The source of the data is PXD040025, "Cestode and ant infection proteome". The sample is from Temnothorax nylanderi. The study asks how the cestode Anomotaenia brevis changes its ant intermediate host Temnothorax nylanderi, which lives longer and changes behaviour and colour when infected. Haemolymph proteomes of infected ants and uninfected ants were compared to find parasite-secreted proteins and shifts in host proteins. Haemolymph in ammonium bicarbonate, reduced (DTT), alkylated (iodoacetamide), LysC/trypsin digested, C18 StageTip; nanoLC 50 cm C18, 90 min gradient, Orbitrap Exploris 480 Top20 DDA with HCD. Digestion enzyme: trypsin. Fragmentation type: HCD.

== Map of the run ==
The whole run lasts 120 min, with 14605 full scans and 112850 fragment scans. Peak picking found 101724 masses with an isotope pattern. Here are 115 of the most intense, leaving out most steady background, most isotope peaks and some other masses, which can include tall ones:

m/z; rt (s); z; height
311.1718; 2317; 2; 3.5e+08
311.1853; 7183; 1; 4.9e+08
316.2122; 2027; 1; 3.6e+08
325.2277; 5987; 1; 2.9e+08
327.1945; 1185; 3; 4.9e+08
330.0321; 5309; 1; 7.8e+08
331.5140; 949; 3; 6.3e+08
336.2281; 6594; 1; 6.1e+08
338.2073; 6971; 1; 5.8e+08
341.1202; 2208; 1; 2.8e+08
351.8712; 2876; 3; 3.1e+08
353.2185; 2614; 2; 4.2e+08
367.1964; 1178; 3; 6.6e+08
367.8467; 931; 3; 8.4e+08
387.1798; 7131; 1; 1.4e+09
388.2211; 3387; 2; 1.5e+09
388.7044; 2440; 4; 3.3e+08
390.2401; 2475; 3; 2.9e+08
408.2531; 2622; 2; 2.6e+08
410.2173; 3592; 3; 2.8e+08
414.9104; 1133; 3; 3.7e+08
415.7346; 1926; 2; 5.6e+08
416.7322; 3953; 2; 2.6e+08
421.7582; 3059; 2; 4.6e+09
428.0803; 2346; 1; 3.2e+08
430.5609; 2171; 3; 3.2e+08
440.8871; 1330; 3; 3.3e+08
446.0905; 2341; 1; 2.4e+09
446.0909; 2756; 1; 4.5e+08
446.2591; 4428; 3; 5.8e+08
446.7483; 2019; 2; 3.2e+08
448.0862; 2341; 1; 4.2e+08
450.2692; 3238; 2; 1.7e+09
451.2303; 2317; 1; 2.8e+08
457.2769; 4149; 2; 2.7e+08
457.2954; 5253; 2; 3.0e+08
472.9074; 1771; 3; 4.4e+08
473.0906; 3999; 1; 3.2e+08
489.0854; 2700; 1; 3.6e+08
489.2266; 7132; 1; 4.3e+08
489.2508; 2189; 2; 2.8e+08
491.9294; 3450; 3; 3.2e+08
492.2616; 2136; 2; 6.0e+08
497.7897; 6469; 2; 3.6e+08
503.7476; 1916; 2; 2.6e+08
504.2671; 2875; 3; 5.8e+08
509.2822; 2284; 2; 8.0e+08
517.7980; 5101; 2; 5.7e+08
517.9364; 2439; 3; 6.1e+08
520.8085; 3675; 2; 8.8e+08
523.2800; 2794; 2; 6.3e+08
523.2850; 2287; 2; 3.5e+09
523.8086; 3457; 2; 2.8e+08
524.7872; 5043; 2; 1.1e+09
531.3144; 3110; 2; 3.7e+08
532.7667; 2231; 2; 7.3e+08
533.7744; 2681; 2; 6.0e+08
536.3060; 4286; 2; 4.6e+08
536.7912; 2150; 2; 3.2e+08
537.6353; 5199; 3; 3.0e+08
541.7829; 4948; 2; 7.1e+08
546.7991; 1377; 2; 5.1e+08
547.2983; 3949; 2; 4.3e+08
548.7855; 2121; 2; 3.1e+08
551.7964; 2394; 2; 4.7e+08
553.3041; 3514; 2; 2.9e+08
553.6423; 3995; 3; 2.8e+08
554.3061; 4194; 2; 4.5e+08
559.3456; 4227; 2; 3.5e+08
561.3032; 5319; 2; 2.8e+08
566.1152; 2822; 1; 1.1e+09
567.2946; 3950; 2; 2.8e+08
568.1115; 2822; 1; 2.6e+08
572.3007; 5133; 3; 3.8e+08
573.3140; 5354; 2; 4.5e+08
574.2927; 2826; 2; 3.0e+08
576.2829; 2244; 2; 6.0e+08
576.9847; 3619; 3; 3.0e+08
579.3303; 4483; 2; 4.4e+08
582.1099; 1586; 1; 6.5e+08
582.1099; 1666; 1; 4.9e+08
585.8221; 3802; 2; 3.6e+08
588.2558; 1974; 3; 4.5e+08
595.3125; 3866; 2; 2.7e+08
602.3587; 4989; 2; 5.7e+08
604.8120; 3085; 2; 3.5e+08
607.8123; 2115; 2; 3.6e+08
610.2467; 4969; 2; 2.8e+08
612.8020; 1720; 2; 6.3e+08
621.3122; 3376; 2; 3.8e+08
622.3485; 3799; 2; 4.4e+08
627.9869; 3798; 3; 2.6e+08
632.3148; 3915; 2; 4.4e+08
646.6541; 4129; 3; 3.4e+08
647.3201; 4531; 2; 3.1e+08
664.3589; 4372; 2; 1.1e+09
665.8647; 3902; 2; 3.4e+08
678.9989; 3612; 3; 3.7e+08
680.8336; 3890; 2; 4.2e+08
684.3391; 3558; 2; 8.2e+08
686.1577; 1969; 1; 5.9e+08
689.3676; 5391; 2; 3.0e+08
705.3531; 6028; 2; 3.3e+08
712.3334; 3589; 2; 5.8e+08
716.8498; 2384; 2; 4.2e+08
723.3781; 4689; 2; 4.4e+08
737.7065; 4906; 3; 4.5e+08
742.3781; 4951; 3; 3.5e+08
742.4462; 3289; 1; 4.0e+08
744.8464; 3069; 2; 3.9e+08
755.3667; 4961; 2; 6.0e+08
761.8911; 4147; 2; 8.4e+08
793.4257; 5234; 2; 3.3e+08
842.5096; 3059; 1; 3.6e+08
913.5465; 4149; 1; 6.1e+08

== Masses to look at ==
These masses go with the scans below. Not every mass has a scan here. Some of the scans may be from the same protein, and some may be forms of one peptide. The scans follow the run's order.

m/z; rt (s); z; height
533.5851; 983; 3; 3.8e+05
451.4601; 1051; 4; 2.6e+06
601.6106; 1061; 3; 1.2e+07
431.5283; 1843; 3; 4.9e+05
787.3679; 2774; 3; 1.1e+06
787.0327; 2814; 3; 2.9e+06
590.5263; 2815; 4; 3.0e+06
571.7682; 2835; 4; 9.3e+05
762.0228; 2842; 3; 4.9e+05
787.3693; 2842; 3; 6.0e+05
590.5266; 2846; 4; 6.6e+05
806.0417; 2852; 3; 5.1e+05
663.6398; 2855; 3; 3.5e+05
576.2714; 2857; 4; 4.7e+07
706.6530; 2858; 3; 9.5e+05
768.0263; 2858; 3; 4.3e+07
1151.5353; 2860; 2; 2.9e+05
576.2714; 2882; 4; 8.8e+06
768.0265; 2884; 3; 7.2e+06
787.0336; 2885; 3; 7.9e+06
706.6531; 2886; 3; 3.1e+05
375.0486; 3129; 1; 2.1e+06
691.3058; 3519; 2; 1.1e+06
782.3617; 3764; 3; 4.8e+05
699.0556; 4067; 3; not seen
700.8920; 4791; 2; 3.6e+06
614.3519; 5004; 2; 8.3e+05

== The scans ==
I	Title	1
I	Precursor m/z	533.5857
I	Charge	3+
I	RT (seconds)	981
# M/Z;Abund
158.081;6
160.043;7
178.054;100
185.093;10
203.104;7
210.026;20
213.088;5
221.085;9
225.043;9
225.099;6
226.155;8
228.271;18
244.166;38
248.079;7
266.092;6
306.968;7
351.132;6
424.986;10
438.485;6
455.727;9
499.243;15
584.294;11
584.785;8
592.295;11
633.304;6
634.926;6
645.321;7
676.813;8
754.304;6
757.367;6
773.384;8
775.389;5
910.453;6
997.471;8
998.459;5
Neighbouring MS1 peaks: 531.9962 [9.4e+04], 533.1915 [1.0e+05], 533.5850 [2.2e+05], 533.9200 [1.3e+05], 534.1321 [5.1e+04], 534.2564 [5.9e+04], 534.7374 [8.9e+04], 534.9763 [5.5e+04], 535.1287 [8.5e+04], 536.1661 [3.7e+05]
What each peak is: y_2+ +PK 244.166, y_6+ 645.321, y_7+ +Q 773.384, y_8+ +H 910.453, y_8++ 455.727, y_9+ +S 997.471, y_9++ 499.243, y_11++ +GI 584.294, y_2-H2O+ 226.155, b_2-H2O+ 213.088, a_2+ 203.104
Matches:
- ETSNGISHQESGQPK [0.90]

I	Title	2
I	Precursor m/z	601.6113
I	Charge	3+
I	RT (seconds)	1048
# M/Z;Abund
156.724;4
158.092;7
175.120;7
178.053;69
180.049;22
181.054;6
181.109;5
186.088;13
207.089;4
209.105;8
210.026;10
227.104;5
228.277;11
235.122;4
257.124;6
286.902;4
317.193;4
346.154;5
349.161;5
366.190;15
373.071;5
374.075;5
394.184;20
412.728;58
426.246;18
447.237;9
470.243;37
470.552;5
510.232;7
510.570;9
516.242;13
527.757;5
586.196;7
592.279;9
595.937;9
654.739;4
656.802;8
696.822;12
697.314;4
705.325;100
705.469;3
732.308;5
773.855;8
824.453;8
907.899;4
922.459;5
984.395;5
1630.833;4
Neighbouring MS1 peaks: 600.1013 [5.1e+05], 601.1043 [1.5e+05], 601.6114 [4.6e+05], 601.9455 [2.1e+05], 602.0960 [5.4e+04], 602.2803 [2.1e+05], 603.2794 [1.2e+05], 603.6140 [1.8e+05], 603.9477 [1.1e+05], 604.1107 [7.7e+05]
What each peak is: y_1+ +R 175.120, y_4+ +PPG 426.246, y_8+ 824.453, y_8++ 412.728, y_9++ +D 470.243, y_10++ +D 527.757, y_11++ +E 592.279, y_12++ +E 656.802, y_13++ +P 705.325, y_14++ +H 773.855, y_14+++ 516.242, b_2+ +NA 186.088, b_3+ +A 257.124, b_4+ +H 394.184, y_9-NH3+ 922.459, a_2+ 158.092, a_4+ 366.190, prec-NH3+++ 595.937, internal AH-CO 181.109, internal AH 209.105, internal PE 227.104, internal HP 235.122
Matches:
- NAAHPEEDDGGQRPPGR [0.99]

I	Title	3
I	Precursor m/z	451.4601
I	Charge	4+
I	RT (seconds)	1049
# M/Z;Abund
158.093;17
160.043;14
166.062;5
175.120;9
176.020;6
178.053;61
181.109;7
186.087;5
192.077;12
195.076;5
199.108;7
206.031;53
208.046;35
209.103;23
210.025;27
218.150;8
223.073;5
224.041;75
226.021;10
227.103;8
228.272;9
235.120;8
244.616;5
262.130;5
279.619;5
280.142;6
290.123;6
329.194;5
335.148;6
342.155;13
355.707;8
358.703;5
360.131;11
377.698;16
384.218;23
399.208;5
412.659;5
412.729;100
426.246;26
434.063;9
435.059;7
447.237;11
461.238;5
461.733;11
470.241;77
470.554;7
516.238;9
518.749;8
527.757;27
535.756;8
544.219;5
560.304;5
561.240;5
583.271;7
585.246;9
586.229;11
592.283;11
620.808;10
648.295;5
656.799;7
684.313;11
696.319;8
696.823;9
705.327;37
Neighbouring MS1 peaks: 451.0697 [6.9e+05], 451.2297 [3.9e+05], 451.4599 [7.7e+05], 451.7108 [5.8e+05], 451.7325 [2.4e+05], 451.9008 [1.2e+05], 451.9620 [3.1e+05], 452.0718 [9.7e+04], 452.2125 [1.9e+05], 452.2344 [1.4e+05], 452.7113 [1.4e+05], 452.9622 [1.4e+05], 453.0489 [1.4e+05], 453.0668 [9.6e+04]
Same neutral mass as scan 2, at another charge and at about the same time. The peaks in common include that scan's y_4+, y_8++, y_9++, y_10++, y_11++, y_12++, y_13++ and y_14+++.
What each peak is: y_1+ +R 175.120, y_3+ +PG 329.194, y_4+ +P 426.246, y_6++ +QR 355.707, y_7++ +G 384.218, y_8++ +G 412.729, y_9++ +D 470.241, y_10++ +D 527.757, y_11++ +E 592.283, y_12++ +E 656.799, y_13++ +P 705.327, y_13+++ 470.554, y_14+++ +H 516.238, b_2+ +NA 186.087, y_9-H2O++ 461.238, y_9-NH3++ 461.733, y_10-H2O++ 518.749, y_11-H2O++ 583.271, y_13-H2O++ 696.319, a_2+ 158.093, internal AH-CO 181.109, internal PE-CO 199.108, internal AH 209.103, internal PE 227.103, internal HP 235.120, internal AAH 280.142, internal GGQR 399.208, y_13-H2O++ isotope 696.823
Matches:
- NAAHPEEDDGGQRPPGR [0.99]

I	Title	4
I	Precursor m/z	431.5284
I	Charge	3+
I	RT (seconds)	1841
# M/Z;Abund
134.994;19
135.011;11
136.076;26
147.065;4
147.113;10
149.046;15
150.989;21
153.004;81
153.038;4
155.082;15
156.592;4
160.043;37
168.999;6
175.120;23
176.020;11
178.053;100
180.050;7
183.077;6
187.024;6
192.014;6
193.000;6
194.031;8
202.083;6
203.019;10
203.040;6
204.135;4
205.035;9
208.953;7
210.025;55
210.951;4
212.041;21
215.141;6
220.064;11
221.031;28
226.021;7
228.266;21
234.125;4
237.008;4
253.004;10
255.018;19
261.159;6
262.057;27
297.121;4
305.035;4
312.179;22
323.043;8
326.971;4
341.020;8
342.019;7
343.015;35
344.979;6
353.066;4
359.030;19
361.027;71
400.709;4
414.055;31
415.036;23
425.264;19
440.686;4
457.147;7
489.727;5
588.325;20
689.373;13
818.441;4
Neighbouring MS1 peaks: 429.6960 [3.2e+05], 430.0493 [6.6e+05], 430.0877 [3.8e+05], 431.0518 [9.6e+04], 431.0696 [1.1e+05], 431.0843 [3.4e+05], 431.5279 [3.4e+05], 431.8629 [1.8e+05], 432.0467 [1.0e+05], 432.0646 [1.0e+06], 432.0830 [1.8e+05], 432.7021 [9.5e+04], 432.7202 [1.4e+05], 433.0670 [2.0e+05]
What each peak is: y_1+ +R 175.120, y_2+ +H 312.179, y_2++ 156.592, y_3+ +L 425.264, y_4+ +Y 588.325, y_5+ +T 689.373, y_7++ +C(cam)E 489.727, y_6-H2O++ 400.709, b_2-NH3+ 183.077, b_3-H2O+ 297.121, b_4-H2O+ 457.147, immonium Y 136.076
Matches:
- QADC(cam)ETYLHR [0.90]

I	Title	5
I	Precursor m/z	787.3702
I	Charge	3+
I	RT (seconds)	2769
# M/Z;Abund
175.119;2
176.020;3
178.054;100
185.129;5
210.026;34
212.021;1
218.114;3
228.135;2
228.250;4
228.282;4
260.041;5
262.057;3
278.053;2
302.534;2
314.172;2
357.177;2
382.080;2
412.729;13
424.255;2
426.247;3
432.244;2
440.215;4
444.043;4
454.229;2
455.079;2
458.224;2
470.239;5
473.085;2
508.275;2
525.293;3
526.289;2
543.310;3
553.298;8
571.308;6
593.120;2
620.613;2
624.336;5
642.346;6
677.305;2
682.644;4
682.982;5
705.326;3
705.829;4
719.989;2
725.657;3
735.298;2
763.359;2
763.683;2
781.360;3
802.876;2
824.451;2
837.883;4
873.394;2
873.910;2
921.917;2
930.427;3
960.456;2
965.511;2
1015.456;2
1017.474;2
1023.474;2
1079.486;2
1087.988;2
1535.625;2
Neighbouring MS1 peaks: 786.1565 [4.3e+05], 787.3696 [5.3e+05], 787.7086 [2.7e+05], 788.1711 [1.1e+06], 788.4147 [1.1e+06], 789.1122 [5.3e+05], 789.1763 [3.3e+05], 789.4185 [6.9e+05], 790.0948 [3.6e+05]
What each peak is: y_8+ 824.451, y_8++ 412.729, y_16++ 837.883, y_17++ +A 873.394, y_18++ +N 930.427, y_19++ +W 1023.474, y_19+++ 682.644, y_20++ +E 1087.988, y_20+++ 725.657, y_21+++ +L 763.359, b_2+ +AL 185.129, b_3+ +E 314.172, b_14+ 1535.625, y_18-NH3++ 921.917, y_20-NH3++ 1079.486, prec-NH3+++ 781.360, y_19+++ isotope 682.982
Matches:
- ALEWNAAHPEEDDGGQRPPGRG at M+1 [0.85]

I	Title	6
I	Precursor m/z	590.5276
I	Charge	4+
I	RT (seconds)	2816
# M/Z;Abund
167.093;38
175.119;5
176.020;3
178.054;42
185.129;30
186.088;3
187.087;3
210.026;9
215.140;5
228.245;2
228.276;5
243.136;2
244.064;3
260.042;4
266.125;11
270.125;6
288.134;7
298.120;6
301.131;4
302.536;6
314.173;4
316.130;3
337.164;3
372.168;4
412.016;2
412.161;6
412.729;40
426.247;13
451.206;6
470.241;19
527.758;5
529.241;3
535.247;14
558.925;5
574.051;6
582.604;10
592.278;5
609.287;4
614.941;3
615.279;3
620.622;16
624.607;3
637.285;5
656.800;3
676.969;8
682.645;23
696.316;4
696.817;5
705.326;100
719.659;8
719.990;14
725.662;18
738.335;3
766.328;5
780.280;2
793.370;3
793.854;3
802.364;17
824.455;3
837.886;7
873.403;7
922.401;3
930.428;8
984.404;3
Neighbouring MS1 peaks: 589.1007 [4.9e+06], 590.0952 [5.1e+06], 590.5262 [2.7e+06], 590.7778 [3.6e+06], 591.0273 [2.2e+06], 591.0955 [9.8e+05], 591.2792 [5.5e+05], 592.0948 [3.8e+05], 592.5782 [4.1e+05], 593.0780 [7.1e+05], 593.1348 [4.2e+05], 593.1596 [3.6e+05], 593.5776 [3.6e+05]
Compared with scan 2, the neutral mass is about 556.27 Da heavier. Recurring here: scan 2's y_4+, y_8+, y_8++, y_9++, y_10++, y_11++, y_12++ and y_13++.
What each peak is: y_1+ +R 175.119, y_4+ +PPG 426.247, y_8+ 824.455, y_8++ 412.729, y_9++ +D 470.241, y_10++ +D 527.758, y_11++ +E 592.278, y_12++ +E 656.800, y_13++ +P 705.326, y_14++ +H(cam) 802.364, y_14+++ 535.247, y_15++ +A 837.886, y_15+++ 558.925, y_16++ +A 873.403, y_16+++ 582.604, y_17++ +N 930.428, y_17+++ 620.622, y_18+++ +W 682.645, y_19+++ +E 725.662, b_2+ +AL 185.129, b_3+ +E 314.173, y_13-H2O++ 696.316, y_13-NH3++ 696.817, y_14-NH3++ 793.854, internal NA 186.088, internal LE-CO 215.140, internal LE 243.136, internal AH(cam) 266.125, internal EW-CO 288.134, internal EW-H2O 298.120, internal WN 301.131, internal EW 316.130, internal AAH(cam) 337.164, internal WNA 372.168, internal NAAH(cam) 451.206
Matches:
- ALEWNAAH(cam)PEEDDGGQRPPGR [0.90]

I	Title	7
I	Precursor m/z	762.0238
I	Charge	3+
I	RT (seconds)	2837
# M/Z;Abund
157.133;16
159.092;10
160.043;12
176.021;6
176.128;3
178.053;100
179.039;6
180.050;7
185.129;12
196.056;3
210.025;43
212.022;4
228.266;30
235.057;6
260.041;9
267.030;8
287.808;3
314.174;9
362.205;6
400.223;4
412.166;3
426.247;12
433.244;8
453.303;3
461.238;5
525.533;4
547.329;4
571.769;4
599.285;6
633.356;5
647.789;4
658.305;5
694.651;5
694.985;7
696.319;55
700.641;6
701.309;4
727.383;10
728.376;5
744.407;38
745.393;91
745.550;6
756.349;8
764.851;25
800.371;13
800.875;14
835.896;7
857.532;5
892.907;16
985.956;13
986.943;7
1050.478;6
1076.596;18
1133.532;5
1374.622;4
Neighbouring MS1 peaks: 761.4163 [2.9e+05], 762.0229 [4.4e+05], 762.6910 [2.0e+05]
Relative to scan 6, the neutral mass is about 75.03 Da lighter. Recurring here: scan 6's b_2+, b_3+ and y_4+. Moved by the same mass, divided by the ion's charge: that scan's y_14++ to 764.851, y_15++ to 800.371, y_16++ to 835.896, y_17++ to 892.907.
What each peak is: y_4+ 426.247, y_9++ 461.238, y_12++ +EED 647.789, y_13++ +P 696.319, y_14++ +H 764.851, y_15++ +A 800.371, y_16++ +A 835.896, y_17++ +N 892.907, y_18++ +W 985.956, y_19++ +E 1050.478, b_2+ +AL 185.129, b_3+ +E 314.174, y_13-NH3+ 1374.622, a_2+ 157.133, prec-NH3+++ 756.349, immonium W 159.092, y_15++ isotope 800.875
Matches:
- ALEWNAAHPEEDD(-h2o)GGQRPPGR [0.75]

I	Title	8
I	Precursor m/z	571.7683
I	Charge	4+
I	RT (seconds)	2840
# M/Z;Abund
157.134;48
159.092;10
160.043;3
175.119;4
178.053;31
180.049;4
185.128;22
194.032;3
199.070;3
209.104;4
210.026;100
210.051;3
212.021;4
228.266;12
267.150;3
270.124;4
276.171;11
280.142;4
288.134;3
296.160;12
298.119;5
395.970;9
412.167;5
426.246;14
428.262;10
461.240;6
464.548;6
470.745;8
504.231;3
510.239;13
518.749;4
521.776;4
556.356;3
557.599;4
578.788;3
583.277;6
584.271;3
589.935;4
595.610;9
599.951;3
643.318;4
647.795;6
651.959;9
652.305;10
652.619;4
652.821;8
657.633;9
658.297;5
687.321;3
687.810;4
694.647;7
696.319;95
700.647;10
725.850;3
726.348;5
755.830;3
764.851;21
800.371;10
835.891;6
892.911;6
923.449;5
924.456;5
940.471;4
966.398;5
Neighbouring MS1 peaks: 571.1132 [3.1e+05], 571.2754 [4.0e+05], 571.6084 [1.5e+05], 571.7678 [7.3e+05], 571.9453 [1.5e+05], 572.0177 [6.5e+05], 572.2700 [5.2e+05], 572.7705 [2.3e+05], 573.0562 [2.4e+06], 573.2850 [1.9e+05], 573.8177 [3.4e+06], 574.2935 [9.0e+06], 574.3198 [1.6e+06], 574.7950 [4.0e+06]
Against scan 6, the neutral mass is about 75.04 Da lighter. Recurring here: that scan's b_2+, y_1+ and y_4+. Moved by the same mass, divided by the ion's charge: that scan's y_14++ to 764.851, y_14+++ to 510.239, y_15++ to 800.371, y_16++ to 835.891, y_16+++ to 557.599.
What each peak is: y_1+ +R 175.119, y_4+ +PPG 426.246, y_9++ 461.240, y_10++ +D 518.749, y_11++ +E 583.277, y_12++ +E 647.795, y_13++ +P 696.319, y_13+++ 464.548, y_14++ +H 764.851, y_14+++ 510.239, y_15++ +A 800.371, y_16++ +A 835.891, y_16+++ 557.599, y_17++ +N 892.911, y_17+++ 595.610, y_18+++ +W 657.633, y_19+++ +E 700.647, b_2+ +AL 185.128, b_18+++ 652.619, y_13-H2O++ 687.321, y_13-NH3++ 687.810, y_14-H2O++ 755.830, b_3-H2O+ 296.160, a_2+ 157.134, internal AH 209.104, internal AAH 280.142, immonium W 159.092
Matches:
- ALEWNAAHPEEDD(-h2o)GGQRPPGR [0.75]
- ALEWNAAHPEED(-h2o)DGGQRPPGR [0.05]
Localization is not certain.

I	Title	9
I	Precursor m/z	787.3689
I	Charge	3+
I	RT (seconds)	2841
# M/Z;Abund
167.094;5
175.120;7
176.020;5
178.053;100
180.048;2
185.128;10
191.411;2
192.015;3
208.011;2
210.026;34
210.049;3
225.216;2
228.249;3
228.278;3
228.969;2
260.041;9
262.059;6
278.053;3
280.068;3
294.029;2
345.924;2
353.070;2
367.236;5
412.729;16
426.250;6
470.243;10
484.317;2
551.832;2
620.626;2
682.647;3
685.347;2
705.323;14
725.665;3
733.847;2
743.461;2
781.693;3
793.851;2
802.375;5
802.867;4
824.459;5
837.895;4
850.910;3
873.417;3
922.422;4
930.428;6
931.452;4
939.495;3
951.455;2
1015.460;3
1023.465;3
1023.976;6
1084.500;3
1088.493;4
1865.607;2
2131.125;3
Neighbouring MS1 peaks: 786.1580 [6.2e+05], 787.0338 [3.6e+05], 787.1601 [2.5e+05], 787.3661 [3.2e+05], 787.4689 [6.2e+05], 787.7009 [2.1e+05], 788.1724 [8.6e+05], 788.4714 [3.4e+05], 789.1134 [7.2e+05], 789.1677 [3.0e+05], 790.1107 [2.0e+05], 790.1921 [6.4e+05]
What each peak is: y_8+ 824.459, y_8++ 412.729, y_14++ 733.847, y_15++ +H 802.375, y_16++ +A 837.895, y_17++ +A 873.417, y_18++ +N 930.428, y_19++ +W 1023.465, y_20+++ +E 725.665, b_2+ +AL 185.128, b_6+ 685.347, y_15-NH3++ 793.851
Matches:
- ALEWNAAHPEEDDGGQRPPGRG at M+1 [0.85]

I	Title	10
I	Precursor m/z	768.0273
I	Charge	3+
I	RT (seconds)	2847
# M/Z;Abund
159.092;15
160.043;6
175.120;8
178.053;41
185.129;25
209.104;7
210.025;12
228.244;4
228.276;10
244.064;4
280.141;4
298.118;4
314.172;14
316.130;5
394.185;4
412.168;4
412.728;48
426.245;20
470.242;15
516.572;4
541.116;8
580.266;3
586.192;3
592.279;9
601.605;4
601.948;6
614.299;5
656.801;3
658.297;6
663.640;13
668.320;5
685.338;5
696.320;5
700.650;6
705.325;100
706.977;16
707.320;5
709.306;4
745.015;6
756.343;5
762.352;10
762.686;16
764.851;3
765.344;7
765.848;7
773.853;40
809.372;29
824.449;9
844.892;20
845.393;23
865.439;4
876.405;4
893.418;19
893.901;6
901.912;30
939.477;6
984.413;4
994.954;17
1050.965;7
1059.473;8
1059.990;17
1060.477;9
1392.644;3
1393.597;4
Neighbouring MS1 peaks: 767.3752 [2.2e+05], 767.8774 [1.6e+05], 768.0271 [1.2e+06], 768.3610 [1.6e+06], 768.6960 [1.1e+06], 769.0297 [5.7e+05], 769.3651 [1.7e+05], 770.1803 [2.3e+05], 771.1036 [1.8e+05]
Relative to scan 6, this peptide measures about 57.02 Da lighter. Recurring here: scan 6's y_1+, y_4+, y_8+, y_8++, y_9++, y_11++, y_12++ and y_13++. Moved by the same mass, divided by the ion's charge: that scan's y_14++ to 773.853, y_15++ to 809.372, y_16++ to 844.892, y_17++ to 901.912, y_18+++ to 663.640.
What each peak is: y_1+ +R 175.120, y_4+ +PPG 426.245, y_8+ 824.449, y_8++ 412.728, y_9+ +D 939.477, y_9++ 470.242, y_11++ +ED 592.279, y_12++ +E 656.801, y_13++ +P 705.325, y_14++ +H 773.853, y_15++ +A 809.372, y_16++ +A 844.892, y_17++ +N 901.912, y_18++ +W 994.954, y_18+++ 663.640, y_19++ +E 1059.473, b_2+ +AL 185.129, b_3+ +E 314.172, b_5+ +WN 614.299, b_6+ +A 685.338, y_13-H2O++ 696.320, y_14-H2O++ 764.851, y_14-NH3++ 765.344, y_19-NH3++ 1050.965, b_8-NH3+ 876.405, prec-NH3+++ 762.352, internal AH 209.104, internal AAH 280.141, internal EW-H2O 298.118, internal EW 316.130, internal NAAH 394.185, immonium W 159.092, prec-NH3+++ isotope 762.686, y_14-NH3++ isotope 765.848, y_16++ isotope 845.393
Matches:
- ALEWNAAHPEEDDGGQRPPGR [0.99]

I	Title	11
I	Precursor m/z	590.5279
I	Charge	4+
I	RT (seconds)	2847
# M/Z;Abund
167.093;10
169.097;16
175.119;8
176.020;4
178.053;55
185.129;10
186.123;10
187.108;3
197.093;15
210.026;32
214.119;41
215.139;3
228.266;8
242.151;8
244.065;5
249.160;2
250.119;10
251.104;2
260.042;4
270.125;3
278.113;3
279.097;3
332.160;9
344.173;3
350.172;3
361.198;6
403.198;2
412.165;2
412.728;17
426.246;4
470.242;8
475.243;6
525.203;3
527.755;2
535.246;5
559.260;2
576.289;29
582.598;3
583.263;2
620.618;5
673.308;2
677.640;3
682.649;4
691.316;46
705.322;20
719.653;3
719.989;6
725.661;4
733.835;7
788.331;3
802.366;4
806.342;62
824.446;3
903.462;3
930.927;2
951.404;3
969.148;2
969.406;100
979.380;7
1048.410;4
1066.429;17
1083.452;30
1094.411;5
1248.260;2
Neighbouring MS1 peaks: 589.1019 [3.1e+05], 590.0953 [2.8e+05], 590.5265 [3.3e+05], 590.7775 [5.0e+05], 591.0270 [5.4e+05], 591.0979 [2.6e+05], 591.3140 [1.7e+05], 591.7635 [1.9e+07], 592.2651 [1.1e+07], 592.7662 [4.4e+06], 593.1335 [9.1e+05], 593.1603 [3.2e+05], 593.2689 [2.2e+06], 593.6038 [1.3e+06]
What each peak is: y_1+ +R 175.119, y_4+ +PPG 426.246, y_8+ 824.446, y_8++ 412.728, y_9++ +D 470.242, y_10++ +D 527.755, y_13++ +PEE 705.322, y_14++ +H(cam) 802.366, y_14+++ 535.246, y_16+++ +AA 582.598, y_17+++ +N 620.618, y_18+++ +W 682.649, y_19+++ +E 725.661, b_2+ +AL 185.129, b_18+++ 677.640
Matches:
- ALEWNAAH(cam)PEEDDGGQRPPGR [0.30]

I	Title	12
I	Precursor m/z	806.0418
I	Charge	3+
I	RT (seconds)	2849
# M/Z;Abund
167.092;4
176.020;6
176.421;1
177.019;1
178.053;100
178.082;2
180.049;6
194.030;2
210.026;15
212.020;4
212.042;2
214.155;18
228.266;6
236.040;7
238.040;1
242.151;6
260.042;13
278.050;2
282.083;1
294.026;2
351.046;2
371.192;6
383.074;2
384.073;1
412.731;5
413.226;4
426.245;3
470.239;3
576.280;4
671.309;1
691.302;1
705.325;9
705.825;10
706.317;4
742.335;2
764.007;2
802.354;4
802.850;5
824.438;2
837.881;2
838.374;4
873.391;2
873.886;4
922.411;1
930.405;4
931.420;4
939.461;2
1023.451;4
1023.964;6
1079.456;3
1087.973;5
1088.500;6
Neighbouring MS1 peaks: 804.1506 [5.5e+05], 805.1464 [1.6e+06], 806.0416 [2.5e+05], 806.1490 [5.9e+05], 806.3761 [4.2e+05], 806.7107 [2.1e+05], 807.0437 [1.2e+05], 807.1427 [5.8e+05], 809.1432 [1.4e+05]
What each peak is: y_8+ 824.438, y_8++ 412.731, y_15++ 802.354, y_16++ +A 837.881, y_17++ +A 873.391, y_18++ +N 930.405, y_19++ +W 1023.451, y_20++ +E 1087.973, b_2+ +(cam)-AL 242.151, b_3+ +E 371.192, b_5+ +WN 671.309, b_6+ +A 742.335, y_20-NH3++ 1079.456, a_2+ 214.155, y_15++ isotope 802.850, y_17++ isotope 873.886
Matches:
- (cam)-ALEWNAAHPEEDDGGQRPPGRG [0.35]

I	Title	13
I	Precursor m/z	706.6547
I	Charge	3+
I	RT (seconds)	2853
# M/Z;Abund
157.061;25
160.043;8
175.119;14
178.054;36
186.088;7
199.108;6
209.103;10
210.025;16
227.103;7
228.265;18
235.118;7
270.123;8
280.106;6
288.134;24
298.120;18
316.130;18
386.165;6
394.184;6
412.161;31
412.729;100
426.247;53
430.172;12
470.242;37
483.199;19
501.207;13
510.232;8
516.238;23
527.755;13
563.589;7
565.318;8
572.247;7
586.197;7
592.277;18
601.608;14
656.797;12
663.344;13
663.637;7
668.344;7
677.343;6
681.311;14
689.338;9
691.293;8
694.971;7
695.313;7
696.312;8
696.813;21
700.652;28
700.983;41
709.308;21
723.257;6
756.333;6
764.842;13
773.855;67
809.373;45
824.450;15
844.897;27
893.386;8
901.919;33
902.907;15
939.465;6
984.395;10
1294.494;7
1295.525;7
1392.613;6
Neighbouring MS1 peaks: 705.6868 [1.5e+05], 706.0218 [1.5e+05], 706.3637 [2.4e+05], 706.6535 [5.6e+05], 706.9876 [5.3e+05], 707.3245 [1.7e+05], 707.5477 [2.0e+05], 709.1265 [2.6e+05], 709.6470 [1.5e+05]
Compared with scan 10, the neutral mass is about 184.12 Da lighter. The two peak together, so the shorter may have broken off the longer in the ion source. The peaks in common include that scan's y_9++, y_11++, y_12++, y_14++, y_15++, y_16++, y_17++ and y_18+++. Moved by the same mass: scan 10's b_5+ to 430.172 (b_3+ here).
What each peak is: y_1+ +R 175.119, y_4+ +PPG 426.247, y_8+ 824.450, y_8++ 412.729, y_9++ +D 470.242, y_10++ +D 527.755, y_11++ +E 592.277, y_12++ +E 656.797, y_14++ +HP 773.855, y_15++ +A 809.373, y_16++ +A 844.897, y_17++ +N 901.919, y_17+++ 601.608, y_18+++ +W 663.637, b_2+ +EW 316.130, b_3+ +N 430.172, b_4+ +A 501.207, b_5+ +A 572.247, b_6+ +H 709.308, b_11+ 1294.494, y_5-NH3+ 565.318, y_13-NH3+ 1392.613, y_13-H2O++ 696.312, y_13-NH3++ 696.813, y_14-H2O++ 764.842, b_2-H2O+ 298.120, b_3-H2O+ 412.161, b_4-H2O+ 483.199, b_6-H2O+ 691.293, a_2+ 288.134, a_6+ 681.311, prec-H2O+++ 700.652, prec-NH3+++ 700.983, internal NA 186.088, internal PE-CO 199.108, internal AH 209.103, internal PE 227.103, internal HP 235.118, internal NAAH 394.184, internal PEEDD 586.197
Matches:
- EWNAAHPEEDDGGQRPPGR [0.99]

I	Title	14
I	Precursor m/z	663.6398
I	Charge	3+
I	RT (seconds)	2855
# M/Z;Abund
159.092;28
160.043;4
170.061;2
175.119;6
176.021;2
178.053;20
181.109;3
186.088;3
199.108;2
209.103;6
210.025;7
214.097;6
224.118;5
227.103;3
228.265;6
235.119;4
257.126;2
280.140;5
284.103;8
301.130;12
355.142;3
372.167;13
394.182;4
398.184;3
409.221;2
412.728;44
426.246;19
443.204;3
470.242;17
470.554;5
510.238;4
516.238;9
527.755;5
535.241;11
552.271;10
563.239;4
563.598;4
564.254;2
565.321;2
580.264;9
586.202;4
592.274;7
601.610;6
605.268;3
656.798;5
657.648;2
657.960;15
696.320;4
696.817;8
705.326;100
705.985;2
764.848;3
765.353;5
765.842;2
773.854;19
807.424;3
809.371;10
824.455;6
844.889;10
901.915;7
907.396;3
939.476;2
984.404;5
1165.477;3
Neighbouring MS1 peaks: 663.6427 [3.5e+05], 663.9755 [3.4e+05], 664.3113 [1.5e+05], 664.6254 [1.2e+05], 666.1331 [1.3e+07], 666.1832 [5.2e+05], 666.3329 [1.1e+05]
Against scan 13, this peptide measures about 129.04 Da lighter. The peaks in common include scan 13's y_10++, y_11++, y_12++, y_14++, y_15++, y_16++, y_17++ and y_17+++. Moved by the same mass: scan 13's b_3+ to 301.130 (b_2+ here), b_4+ to 372.167 (b_3+ here), b_5+ to 443.204 (b_4+ here), b_6+ to 580.264 (b_5+ here).
What each peak is: y_1+ +R 175.119, y_4+ +PPG 426.246, y_8+ 824.455, y_8++ 412.728, y_9+ +D 939.476, y_9++ 470.242, y_10++ +D 527.755, y_11++ +E 592.274, y_12++ +E 656.798, y_13++ +P 705.326, y_14++ +H 773.854, y_15++ +A 809.371, y_16++ +A 844.889, y_16+++ 563.598, y_17++ +N 901.915, y_17+++ 601.610, b_2+ +WN 301.130, b_3+ +A 372.167, b_4+ +A 443.204, b_5+ +H 580.264, y_4-NH3+ 409.221, y_5-NH3+ 565.321, y_8-NH3+ 807.424, y_13-H2O++ 696.320, y_13-NH3++ 696.817, y_14-H2O++ 764.848, b_2-NH3+ 284.103, b_3-NH3+ 355.142, b_5-NH3+ 563.239, a_5+ 552.271, prec-NH3+++ 657.960, internal AH-CO 181.109, internal NA 186.088, internal PE-CO 199.108, internal AH 209.103, internal PE 227.103, internal HP 235.119, internal NAA 257.126, internal AAH 280.140, internal NAAH 394.182, internal PEEDD 586.202, immonium W 159.092, y_14-H2O++ isotope 765.353
Matches:
- WNAAHPEEDDGGQRPPGR [0.99]

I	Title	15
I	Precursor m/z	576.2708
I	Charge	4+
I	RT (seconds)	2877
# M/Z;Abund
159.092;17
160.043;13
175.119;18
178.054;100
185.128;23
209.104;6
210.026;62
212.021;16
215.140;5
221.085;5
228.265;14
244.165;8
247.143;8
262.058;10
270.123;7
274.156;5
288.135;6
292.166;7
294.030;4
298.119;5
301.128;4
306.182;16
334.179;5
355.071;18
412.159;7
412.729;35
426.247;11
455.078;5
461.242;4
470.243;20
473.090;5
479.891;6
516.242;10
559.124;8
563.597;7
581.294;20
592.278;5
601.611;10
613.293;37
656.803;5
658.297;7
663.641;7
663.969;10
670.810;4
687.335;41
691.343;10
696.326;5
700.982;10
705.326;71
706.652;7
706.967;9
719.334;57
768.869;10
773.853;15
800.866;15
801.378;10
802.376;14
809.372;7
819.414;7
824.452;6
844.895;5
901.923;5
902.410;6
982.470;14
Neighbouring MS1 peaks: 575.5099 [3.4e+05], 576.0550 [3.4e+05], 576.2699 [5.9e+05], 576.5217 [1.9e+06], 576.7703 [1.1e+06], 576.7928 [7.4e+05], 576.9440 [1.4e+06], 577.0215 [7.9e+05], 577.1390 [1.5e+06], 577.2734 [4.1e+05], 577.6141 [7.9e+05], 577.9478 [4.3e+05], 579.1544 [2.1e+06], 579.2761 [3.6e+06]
Same neutral mass as scan 10, at another charge and at about the same time. Shared peaks include that scan's y_11++, y_12++, y_13++, y_14++, y_15++, y_16++, y_17++ and y_18+++.
What each peak is: y_1+ +R 175.119, y_4+ +PPG 426.247, y_8+ 824.452, y_8++ 412.729, y_9++ +D 470.243, y_11++ +ED 592.278, y_12++ +E 656.803, y_13++ +P 705.326, y_14++ +H 773.853, y_14+++ 516.242, y_15++ +A 809.372, y_16++ +A 844.895, y_16+++ 563.597, y_17++ +N 901.923, y_17+++ 601.611, y_18+++ +W 663.641, y_19+++ +E 706.652, b_2+ +AL 185.128, y_9-H2O++ 461.242, y_13-H2O++ 696.326, y_15-NH3++ 800.866, immonium W 159.092
Matches:
- ALEWNAAHPEEDDGGQRPPGR [0.99]

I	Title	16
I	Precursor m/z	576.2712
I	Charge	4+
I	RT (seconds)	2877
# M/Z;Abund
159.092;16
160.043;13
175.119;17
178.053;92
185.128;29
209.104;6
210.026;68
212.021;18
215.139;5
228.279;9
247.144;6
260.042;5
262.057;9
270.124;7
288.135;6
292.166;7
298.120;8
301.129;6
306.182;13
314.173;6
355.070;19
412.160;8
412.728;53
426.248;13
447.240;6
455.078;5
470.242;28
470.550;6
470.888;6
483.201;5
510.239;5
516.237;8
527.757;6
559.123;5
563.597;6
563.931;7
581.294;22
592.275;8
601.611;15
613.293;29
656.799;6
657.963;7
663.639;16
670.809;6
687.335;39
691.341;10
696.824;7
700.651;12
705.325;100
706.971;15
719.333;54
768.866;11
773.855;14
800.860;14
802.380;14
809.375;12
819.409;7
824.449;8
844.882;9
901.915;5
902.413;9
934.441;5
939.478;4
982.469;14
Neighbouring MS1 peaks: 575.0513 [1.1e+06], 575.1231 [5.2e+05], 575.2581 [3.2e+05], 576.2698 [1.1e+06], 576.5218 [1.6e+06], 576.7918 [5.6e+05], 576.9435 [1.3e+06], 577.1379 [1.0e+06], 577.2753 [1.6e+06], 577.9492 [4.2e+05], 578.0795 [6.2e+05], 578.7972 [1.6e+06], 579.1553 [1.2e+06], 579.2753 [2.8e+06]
The same precursor as scan 15 and at about the same time. Recurring here: that scan's y_13++, y_14++, y_14+++, y_15++, y_16+++, y_17++, y_17+++ and y_18+++.
What each peak is: y_1+ +R 175.119, y_4+ +PPG 426.248, y_8+ 824.449, y_8++ 412.728, y_9+ +D 939.478, y_9++ 470.242, y_10++ +D 527.757, y_11++ +E 592.275, y_12++ +E 656.799, y_13++ +P 705.325, y_13+++ 470.550, y_14++ +H 773.855, y_14+++ 516.237, y_15++ +A 809.375, y_16+++ +A 563.597, y_17++ +N 901.915, y_17+++ 601.611, y_18+++ +W 663.639, b_2+ +AL 185.128, b_3+ +E 314.173, y_15-NH3++ 800.860, internal AH 209.104, internal WN 301.129, immonium W 159.092, y_13+++ isotope 470.888, y_16+++ isotope 563.931, y_17++ isotope 902.413
Matches:
- ALEWNAAHPEEDDGGQRPPGR [0.99]

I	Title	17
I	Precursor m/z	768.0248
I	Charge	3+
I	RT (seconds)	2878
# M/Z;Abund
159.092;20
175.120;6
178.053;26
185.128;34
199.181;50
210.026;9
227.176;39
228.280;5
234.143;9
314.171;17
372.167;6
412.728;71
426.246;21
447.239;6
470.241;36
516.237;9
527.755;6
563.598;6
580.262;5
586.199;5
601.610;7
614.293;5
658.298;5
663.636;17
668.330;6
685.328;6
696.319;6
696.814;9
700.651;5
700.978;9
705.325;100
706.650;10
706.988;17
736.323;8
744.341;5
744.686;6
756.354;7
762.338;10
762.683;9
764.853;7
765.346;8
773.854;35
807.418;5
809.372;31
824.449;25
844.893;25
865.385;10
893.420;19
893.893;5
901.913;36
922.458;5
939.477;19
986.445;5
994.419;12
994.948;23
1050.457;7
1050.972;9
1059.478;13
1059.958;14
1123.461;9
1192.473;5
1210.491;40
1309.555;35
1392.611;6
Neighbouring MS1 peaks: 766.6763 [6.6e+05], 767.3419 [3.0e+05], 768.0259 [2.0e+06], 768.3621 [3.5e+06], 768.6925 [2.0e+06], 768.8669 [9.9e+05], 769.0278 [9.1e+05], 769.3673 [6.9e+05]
Same neutral mass as scan 15, in a different charge state and at about the same time. Recurring here: scan 15's y_9++, y_13++, y_14++, y_15++, y_16++, y_17++, y_18+++ and y_19+++.
What each peak is: y_1+ +R 175.120, y_4+ +PPG 426.246, y_8+ 824.449, y_8++ 412.728, y_9+ +D 939.477, y_9++ 470.241, y_10++ +D 527.755, y_13++ +PEE 705.325, y_14++ +H 773.854, y_15++ +A 809.372, y_16++ +A 844.893, y_17++ +N 901.913, y_18++ +W 994.948, y_18+++ 663.636, y_19++ +E 1059.478, y_19+++ 706.650, y_20+++ +L 744.341, b_2+ +AL 185.128, b_3+ +E 314.171, b_5+ +WN 614.293, b_6+ +A 685.328, b_8+ +AH 893.420, y_8-NH3+ 807.418, y_13-NH3+ 1392.611, y_13-H2O++ 696.319, y_13-NH3++ 696.814, y_14-H2O++ 764.853, y_14-NH3++ 765.346, y_18-NH3++ 986.445, internal WNA 372.167, internal PEEDD 586.199, immonium W 159.092, y_19+++ isotope 706.988
Matches:
- ALEWNAAHPEEDDGGQRPPGR [0.99]
Likely also present: IIVSEEENC(cam)DISK, charge 2, m/z 768.36; its peaks: b_2+ 227.176, y_2+ 234.143, y_8+ 994.419, y_9+ 1123.461, y_10+ 1210.491, y_11+ 1309.555

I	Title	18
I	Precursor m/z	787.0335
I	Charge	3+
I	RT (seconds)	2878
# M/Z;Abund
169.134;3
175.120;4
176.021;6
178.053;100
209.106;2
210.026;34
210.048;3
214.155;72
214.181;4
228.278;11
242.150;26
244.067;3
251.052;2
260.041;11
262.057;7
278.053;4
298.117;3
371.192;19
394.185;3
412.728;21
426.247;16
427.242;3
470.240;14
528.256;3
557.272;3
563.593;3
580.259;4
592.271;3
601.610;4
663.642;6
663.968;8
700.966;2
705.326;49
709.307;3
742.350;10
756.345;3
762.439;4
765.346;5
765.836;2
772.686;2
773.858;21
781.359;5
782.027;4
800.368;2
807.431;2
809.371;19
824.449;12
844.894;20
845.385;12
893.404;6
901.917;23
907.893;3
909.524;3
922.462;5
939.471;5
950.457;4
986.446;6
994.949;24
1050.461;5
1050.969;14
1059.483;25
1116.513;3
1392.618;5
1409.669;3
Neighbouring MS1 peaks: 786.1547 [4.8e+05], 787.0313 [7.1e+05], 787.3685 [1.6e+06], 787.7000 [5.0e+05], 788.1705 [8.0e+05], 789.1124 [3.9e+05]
Same neutral mass as scan 6, in a different charge state. A modification may sit on another residue here, which would move the fragments between the two sites. Recurring here: scan 6's y_1+, y_4+, y_8+, y_8++, y_9++, y_11++ and y_13++.
What each peak is: y_1+ +R 175.120, y_4+ +PPG 426.247, y_8+ 824.449, y_8++ 412.728, y_9+ +D 939.471, y_9++ 470.240, y_11++ +ED 592.271, y_13++ +PE 705.326, y_14++ +H 773.858, y_15++ +A 809.371, y_16++ +A 844.894, y_17++ +N 901.917, y_18++ +W 994.949, y_19++ +E 1059.483, b_2+ +(cam)-AL 242.150, b_3+ +E 371.192, b_4+ +W 557.272, b_6+ +NA 742.350, b_8+ +AH 950.457, y_8-NH3+ 807.431, y_9-NH3+ 922.462, y_13-NH3+ 1392.618, y_14-NH3++ 765.346, y_15-H2O++ 800.368, y_17-NH3++ 893.404, y_18-NH3++ 986.446, y_19-H2O++ 1050.461, y_19-NH3++ 1050.969, b_10-NH3++ 580.259, a_2+ 214.155, prec-NH3+++ 781.359, internal AH 209.106, internal NAAH 394.185
Matches:
- (cam)-ALEWNAAHPEEDDGGQRPPGR [0.70]

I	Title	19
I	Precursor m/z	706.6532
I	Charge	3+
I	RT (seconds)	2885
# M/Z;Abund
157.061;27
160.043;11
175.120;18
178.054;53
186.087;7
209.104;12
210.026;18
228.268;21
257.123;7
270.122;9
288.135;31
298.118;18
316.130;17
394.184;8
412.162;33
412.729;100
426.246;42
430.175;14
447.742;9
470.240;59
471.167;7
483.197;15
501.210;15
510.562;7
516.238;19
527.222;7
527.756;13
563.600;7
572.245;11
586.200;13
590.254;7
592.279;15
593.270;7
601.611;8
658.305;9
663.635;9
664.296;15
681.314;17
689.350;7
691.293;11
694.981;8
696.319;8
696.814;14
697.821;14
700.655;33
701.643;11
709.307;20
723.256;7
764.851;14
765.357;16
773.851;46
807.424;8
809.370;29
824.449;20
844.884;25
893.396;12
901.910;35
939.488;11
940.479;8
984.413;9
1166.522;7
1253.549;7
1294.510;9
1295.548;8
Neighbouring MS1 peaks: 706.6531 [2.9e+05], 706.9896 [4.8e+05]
Same precursor as scan 13. Shared peaks include that scan's y_10++, y_11++, y_14++, y_15++, y_16++, y_17++, y_17+++ and y_18+++.
What each peak is: y_1+ +R 175.120, y_4+ +PPG 426.246, y_8+ 824.449, y_8++ 412.729, y_9+ +D 939.488, y_9++ 470.240, y_10++ +D 527.756, y_11++ +E 592.279, y_14++ +HPE 773.851, y_15++ +A 809.370, y_16++ +A 844.884, y_16+++ 563.600, y_17++ +N 901.910, y_17+++ 601.611, y_18+++ +W 663.635, b_2+ +EW 316.130, b_3+ +N 430.175, b_4+ +A 501.210, b_5+ +A 572.245, b_6+ +H 709.307, b_11+ 1294.510, y_8-NH3+ 807.424, y_11-NH3+ 1166.522, y_12-NH3+ 1295.548, y_13-H2O++ 696.319, y_13-NH3++ 696.814, y_14-H2O++ 764.851, y_17-NH3++ 893.396, b_2-H2O+ 298.118, b_3-H2O+ 412.162, b_4-H2O+ 483.197, b_6-H2O+ 691.293, a_2+ 288.135, a_6+ 681.314, prec-H2O+++ 700.655, internal NA 186.087, internal AH 209.104, internal NAA 257.123, internal NAAH 394.184, internal PEEDD 586.200, y_14-H2O++ isotope 765.357
Matches:
- EWNAAHPEEDDGGQRPPGR [0.99]

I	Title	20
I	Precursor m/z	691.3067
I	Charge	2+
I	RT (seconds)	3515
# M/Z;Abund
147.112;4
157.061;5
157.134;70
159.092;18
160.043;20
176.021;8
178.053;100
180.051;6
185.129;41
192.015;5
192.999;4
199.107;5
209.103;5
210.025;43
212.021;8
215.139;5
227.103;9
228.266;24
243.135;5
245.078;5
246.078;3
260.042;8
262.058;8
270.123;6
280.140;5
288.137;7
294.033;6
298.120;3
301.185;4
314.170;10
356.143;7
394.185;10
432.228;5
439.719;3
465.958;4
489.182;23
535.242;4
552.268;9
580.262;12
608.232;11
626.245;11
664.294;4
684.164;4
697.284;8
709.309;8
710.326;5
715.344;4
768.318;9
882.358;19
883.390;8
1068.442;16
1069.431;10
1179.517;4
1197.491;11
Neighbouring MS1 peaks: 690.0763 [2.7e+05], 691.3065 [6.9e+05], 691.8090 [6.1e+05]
What each peak is: y_4+ 489.182, y_5+ +H 626.245, y_6+ +A 697.284, y_7+ +A 768.318, y_8+ +N 882.358, y_9+ +W 1068.442, y_10+ +E 1197.491, b_2+ +AL 185.129, b_3+ +E 314.170, y_2-H2O+ 245.078, y_5-H2O+ 608.232, a_2+ 157.134, internal AAH 280.140, internal PEE 356.143, internal NAAH 394.185, immonium W 159.092
Matches:
- ALEWNAAHPEED [0.99]

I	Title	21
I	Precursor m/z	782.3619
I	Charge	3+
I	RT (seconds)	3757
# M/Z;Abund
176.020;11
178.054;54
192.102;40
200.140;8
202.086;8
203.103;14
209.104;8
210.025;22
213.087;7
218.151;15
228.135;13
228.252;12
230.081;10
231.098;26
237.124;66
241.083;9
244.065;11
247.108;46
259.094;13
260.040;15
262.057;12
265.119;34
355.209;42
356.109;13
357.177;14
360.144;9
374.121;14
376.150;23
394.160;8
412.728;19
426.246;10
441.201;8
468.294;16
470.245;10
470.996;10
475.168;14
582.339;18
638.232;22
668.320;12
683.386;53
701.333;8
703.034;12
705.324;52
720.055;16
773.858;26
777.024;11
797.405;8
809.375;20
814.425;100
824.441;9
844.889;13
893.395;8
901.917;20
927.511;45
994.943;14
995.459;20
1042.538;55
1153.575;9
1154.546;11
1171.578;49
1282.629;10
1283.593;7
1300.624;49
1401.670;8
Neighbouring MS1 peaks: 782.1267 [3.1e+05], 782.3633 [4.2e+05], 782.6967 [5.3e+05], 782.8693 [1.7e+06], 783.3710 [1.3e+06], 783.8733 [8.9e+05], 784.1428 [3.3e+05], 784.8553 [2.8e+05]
Compared with scan 6, the neutral mass is about 14.02 Da lighter. Recurring here: that scan's y_4+, y_8+, y_8++, y_9++ and y_13++.
What each peak is: y_4+ 426.246, y_5+ +R 582.339, y_8+ +GGQ 824.441, y_8++ 412.728, y_9++ +D 470.245, y_13++ 705.324, y_14++ +H 773.858, y_15++ +A 809.375, y_16++ +A 844.889, y_17++ +N 901.917, y_18++ +W 994.943, b_2+ +(carb)-AL 228.135, b_3+ +E 357.177, y_17-NH3++ 893.395, a_2+ 200.140
Matches:
- (carb)-ALEWNAAHPEEDDGGQRPPGR [0.80]

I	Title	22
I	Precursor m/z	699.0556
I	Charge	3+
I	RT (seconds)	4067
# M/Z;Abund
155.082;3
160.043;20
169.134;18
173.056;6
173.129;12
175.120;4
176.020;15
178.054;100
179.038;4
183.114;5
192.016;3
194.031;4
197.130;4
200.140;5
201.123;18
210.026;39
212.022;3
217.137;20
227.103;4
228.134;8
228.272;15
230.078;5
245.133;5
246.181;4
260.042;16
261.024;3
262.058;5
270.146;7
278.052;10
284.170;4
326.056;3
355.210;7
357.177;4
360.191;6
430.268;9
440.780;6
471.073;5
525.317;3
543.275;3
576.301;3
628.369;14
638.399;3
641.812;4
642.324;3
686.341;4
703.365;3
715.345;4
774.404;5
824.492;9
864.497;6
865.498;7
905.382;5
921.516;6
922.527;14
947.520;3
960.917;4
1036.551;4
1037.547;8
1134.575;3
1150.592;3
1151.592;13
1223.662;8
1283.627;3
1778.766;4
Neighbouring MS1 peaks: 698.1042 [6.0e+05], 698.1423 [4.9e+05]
What each peak is: y_2+ +VK 246.181, y_4+ +PS 430.268, y_8+ 824.492, y_12+ 1223.662, y_18++ 947.520, b_2+ +VT 201.123, b_6+ 628.369, b_2-H2O+ 183.114, b_3-H2O+ 270.146, b_11-H2O+ 1151.592, b_11-H2O++ 576.301, a_2+ 173.129
Matches:
- VTSLNLDKPNSTPVPTPSVK at M+1 [0.90]

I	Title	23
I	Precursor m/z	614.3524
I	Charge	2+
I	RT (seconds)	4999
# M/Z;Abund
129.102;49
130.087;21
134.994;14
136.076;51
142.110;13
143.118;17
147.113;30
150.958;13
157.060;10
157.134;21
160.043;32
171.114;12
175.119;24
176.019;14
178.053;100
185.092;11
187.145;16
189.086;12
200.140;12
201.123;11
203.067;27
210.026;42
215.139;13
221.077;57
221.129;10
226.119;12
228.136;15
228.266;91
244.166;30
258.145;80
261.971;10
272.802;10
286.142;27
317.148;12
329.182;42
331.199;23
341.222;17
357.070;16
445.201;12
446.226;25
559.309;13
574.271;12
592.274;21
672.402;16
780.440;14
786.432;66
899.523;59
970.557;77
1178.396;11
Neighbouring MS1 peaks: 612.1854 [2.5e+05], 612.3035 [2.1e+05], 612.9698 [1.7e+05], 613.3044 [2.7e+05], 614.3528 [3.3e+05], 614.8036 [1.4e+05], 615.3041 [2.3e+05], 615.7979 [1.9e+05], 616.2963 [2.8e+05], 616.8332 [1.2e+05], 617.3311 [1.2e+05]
What each peak is: y_1+ +K 147.113, y_2+ +P 244.166, y_3+ +S 331.199, y_4+ +D 446.226, y_5+ +I 559.309, y_7+ +NL 786.432, y_8+ +I 899.523, y_9+ +A 970.557, b_3+ +SGI 258.145, b_4+ +A 329.182, y_1-H2O+ 129.102, y_1-NH3+ 130.087, internal INL 341.222
Matches:
- SGIAINLIDSPK [0.99]

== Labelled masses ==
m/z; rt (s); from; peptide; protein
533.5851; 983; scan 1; ETSNGISHQESGQPK; Endocuticle structural glycoprotein SgAbd-2 (A0A4S2KIJ8)
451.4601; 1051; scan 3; NAAHPEEDDGGQRPPGR; Endocuticle structural glycoprotein SgAbd-2 (A0A4S2KIJ8)
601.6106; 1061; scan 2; NAAHPEEDDGGQRPPGR; Endocuticle structural glycoprotein SgAbd-2 (A0A4S2KIJ8)
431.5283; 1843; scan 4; QADC(cam)ETYLHR; RNA helicase (A0A6J1Q551)
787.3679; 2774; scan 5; ALEWNAAHPEEDDGGQRPPGRG at M+1; a variant or close relative of Endocuticle structural glycoprotein SgAbd-2 (A0A4S2KIJ8)
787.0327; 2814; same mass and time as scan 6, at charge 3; ALEWNAAH(cam)PEEDDGGQRPPGR; Endocuticle structural glycoprotein SgAbd-2 (A0A4S2KIJ8)
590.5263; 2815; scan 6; ALEWNAAH(cam)PEEDDGGQRPPGR; Endocuticle structural glycoprotein SgAbd-2 (A0A4S2KIJ8)
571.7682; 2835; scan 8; ALEWNAAHPEEDD(-h2o)GGQRPPGR (site uncertain); Endocuticle structural glycoprotein SgAbd-2 (A0A4S2KIJ8)
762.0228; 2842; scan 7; ALEWNAAHPEEDD(-h2o)GGQRPPGR (uncertain); Endocuticle structural glycoprotein SgAbd-2 (A0A4S2KIJ8), if the peptide is right
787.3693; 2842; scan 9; ALEWNAAHPEEDDGGQRPPGRG at M+1; a variant or close relative of Endocuticle structural glycoprotein SgAbd-2 (A0A4S2KIJ8)
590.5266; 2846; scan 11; ALEWNAAH(cam)PEEDDGGQRPPGR (only a guess); Endocuticle structural glycoprotein SgAbd-2 (A0A4S2KIJ8), if the peptide is right
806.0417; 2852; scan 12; (cam)-ALEWNAAHPEEDDGGQRPPGRG (only a guess); a variant or close relative of Endocuticle structural glycoprotein SgAbd-2 (A0A4S2KIJ8), if the peptide is right
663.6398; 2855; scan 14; WNAAHPEEDDGGQRPPGR; Endocuticle structural glycoprotein SgAbd-2 (A0A4S2KIJ8)
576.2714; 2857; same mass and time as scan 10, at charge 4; ALEWNAAHPEEDDGGQRPPGR; Endocuticle structural glycoprotein SgAbd-2 (A0A4S2KIJ8)
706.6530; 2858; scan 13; EWNAAHPEEDDGGQRPPGR; Endocuticle structural glycoprotein SgAbd-2 (A0A4S2KIJ8)
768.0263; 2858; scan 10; ALEWNAAHPEEDDGGQRPPGR; Endocuticle structural glycoprotein SgAbd-2 (A0A4S2KIJ8)
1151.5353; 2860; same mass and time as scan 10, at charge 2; ALEWNAAHPEEDDGGQRPPGR; Endocuticle structural glycoprotein SgAbd-2 (A0A4S2KIJ8)
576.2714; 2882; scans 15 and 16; ALEWNAAHPEEDDGGQRPPGR; Endocuticle structural glycoprotein SgAbd-2 (A0A4S2KIJ8)
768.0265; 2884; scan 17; ALEWNAAHPEEDDGGQRPPGR; Endocuticle structural glycoprotein SgAbd-2 (A0A4S2KIJ8)
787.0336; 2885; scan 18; (cam)-ALEWNAAHPEEDDGGQRPPGR (uncertain); Endocuticle structural glycoprotein SgAbd-2 (A0A4S2KIJ8), if the peptide is right
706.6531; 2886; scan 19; EWNAAHPEEDDGGQRPPGR; Endocuticle structural glycoprotein SgAbd-2 (A0A4S2KIJ8)
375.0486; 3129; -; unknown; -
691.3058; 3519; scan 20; ALEWNAAHPEED; Endocuticle structural glycoprotein SgAbd-2 (A0A4S2KIJ8)
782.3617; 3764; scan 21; (carb)-ALEWNAAHPEEDDGGQRPPGR (uncertain); Endocuticle structural glycoprotein SgAbd-2 (A0A4S2KIJ8), if the peptide is right
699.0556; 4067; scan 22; VTSLNLDKPNSTPVPTPSVK at M+1; RNA helicase (A0A6J1Q551)
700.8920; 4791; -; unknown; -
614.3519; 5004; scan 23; SGIAINLIDSPK; RNA helicase (A0A6J1Q551)

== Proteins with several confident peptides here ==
- Scans 1, 2, 3, 5, 6, 8, 9, 10, 13, 14, 15, 16, 17, 19 and 20: 7 peptides of Endocuticle structural glycoprotein SgAbd-2 (DBV15_03061, A0A4S2KIJ8, Temnothorax longispinosus) or of its close relatives. Scans 7, 11, 12, 18 and 21 may belong here too.
- Scans 4, 22 and 23: 3 peptides of RNA helicase (LOC112458117, A0A6J1Q551, Temnothorax curvispinosus). These scans cover residues 22-41, 419-428 and 438-449 of its 481 residues.